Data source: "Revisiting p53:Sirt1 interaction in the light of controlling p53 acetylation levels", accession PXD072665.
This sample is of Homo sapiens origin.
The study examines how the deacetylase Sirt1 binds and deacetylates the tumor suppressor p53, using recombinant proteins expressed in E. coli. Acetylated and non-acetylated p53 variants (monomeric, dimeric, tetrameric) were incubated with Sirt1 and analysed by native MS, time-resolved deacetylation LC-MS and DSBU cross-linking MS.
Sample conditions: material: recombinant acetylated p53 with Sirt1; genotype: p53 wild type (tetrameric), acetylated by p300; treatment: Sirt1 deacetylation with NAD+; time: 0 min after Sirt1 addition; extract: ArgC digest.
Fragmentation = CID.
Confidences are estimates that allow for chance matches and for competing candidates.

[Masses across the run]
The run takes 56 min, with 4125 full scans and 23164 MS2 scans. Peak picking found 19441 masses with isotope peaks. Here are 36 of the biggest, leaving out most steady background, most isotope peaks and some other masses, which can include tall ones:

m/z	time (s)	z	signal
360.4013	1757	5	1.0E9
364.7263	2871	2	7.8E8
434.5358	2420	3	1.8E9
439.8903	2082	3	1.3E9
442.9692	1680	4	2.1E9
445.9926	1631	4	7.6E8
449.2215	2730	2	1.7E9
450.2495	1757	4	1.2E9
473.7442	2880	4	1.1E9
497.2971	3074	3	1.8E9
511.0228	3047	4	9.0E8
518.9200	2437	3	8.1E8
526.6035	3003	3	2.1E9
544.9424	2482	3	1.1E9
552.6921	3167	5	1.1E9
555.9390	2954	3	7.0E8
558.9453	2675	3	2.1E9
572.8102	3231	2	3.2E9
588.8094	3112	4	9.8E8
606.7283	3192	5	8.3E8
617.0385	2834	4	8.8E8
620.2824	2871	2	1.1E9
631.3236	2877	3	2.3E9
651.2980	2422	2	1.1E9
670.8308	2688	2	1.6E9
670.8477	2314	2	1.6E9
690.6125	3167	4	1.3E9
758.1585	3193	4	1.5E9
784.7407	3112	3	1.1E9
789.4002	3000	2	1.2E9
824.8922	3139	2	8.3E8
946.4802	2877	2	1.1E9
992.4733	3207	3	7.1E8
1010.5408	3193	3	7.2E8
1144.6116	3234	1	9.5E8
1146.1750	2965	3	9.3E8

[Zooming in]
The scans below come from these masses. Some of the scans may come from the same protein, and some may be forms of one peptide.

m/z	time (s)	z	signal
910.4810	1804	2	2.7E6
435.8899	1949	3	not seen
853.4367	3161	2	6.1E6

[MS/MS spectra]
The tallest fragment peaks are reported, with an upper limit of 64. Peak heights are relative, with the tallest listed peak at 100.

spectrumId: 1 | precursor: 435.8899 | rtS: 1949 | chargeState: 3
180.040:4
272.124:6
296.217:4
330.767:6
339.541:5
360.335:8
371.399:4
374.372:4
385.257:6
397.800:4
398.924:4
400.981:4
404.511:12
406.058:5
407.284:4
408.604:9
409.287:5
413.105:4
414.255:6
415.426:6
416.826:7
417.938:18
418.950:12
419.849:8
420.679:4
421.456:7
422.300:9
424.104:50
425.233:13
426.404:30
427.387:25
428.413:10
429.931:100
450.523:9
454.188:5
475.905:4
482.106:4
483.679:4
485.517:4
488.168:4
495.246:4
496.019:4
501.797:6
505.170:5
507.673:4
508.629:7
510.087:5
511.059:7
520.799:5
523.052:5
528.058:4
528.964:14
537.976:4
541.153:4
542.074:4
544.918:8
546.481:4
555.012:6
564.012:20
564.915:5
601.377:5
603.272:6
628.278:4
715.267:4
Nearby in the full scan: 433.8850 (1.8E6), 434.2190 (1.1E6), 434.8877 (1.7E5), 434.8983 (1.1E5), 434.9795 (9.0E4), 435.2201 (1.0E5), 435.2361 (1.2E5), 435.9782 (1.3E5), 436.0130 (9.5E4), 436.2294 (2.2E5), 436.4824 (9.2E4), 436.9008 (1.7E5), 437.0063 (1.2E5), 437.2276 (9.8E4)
Peak annotations: none made
Suggested sequence: unidentified

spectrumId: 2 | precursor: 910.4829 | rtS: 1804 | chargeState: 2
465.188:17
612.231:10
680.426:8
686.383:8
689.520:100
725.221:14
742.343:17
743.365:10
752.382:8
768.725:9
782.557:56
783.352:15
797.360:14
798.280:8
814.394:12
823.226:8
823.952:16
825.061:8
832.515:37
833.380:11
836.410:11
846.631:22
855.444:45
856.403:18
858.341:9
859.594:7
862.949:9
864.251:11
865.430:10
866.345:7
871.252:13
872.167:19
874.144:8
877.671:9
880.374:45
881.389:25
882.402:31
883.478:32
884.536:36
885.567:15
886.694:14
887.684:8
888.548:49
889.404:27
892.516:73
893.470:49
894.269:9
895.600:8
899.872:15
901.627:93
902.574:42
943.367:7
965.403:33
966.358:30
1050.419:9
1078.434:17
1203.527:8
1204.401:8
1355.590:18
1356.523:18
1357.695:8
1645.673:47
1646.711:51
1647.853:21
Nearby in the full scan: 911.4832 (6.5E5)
Peak annotations: none made
Suggested sequence: no reliable match

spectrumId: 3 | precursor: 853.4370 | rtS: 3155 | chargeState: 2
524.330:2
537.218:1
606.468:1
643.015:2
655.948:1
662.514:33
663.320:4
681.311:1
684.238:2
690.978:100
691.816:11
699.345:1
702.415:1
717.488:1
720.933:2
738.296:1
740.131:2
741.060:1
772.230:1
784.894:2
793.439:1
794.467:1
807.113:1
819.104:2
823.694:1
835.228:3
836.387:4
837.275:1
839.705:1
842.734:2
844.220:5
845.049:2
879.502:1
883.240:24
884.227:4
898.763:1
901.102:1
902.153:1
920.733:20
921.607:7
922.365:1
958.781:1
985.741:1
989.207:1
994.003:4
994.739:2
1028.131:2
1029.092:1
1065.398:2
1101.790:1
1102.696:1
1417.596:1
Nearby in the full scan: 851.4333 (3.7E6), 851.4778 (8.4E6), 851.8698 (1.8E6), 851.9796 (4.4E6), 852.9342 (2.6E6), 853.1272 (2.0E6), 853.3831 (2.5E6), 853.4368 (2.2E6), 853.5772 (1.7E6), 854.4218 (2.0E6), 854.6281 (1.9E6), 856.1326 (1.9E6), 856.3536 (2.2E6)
Peak annotations: none made
Suggested sequence: no reliable match

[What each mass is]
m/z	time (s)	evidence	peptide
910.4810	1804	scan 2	unassigned
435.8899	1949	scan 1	unassigned
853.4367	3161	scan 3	unassigned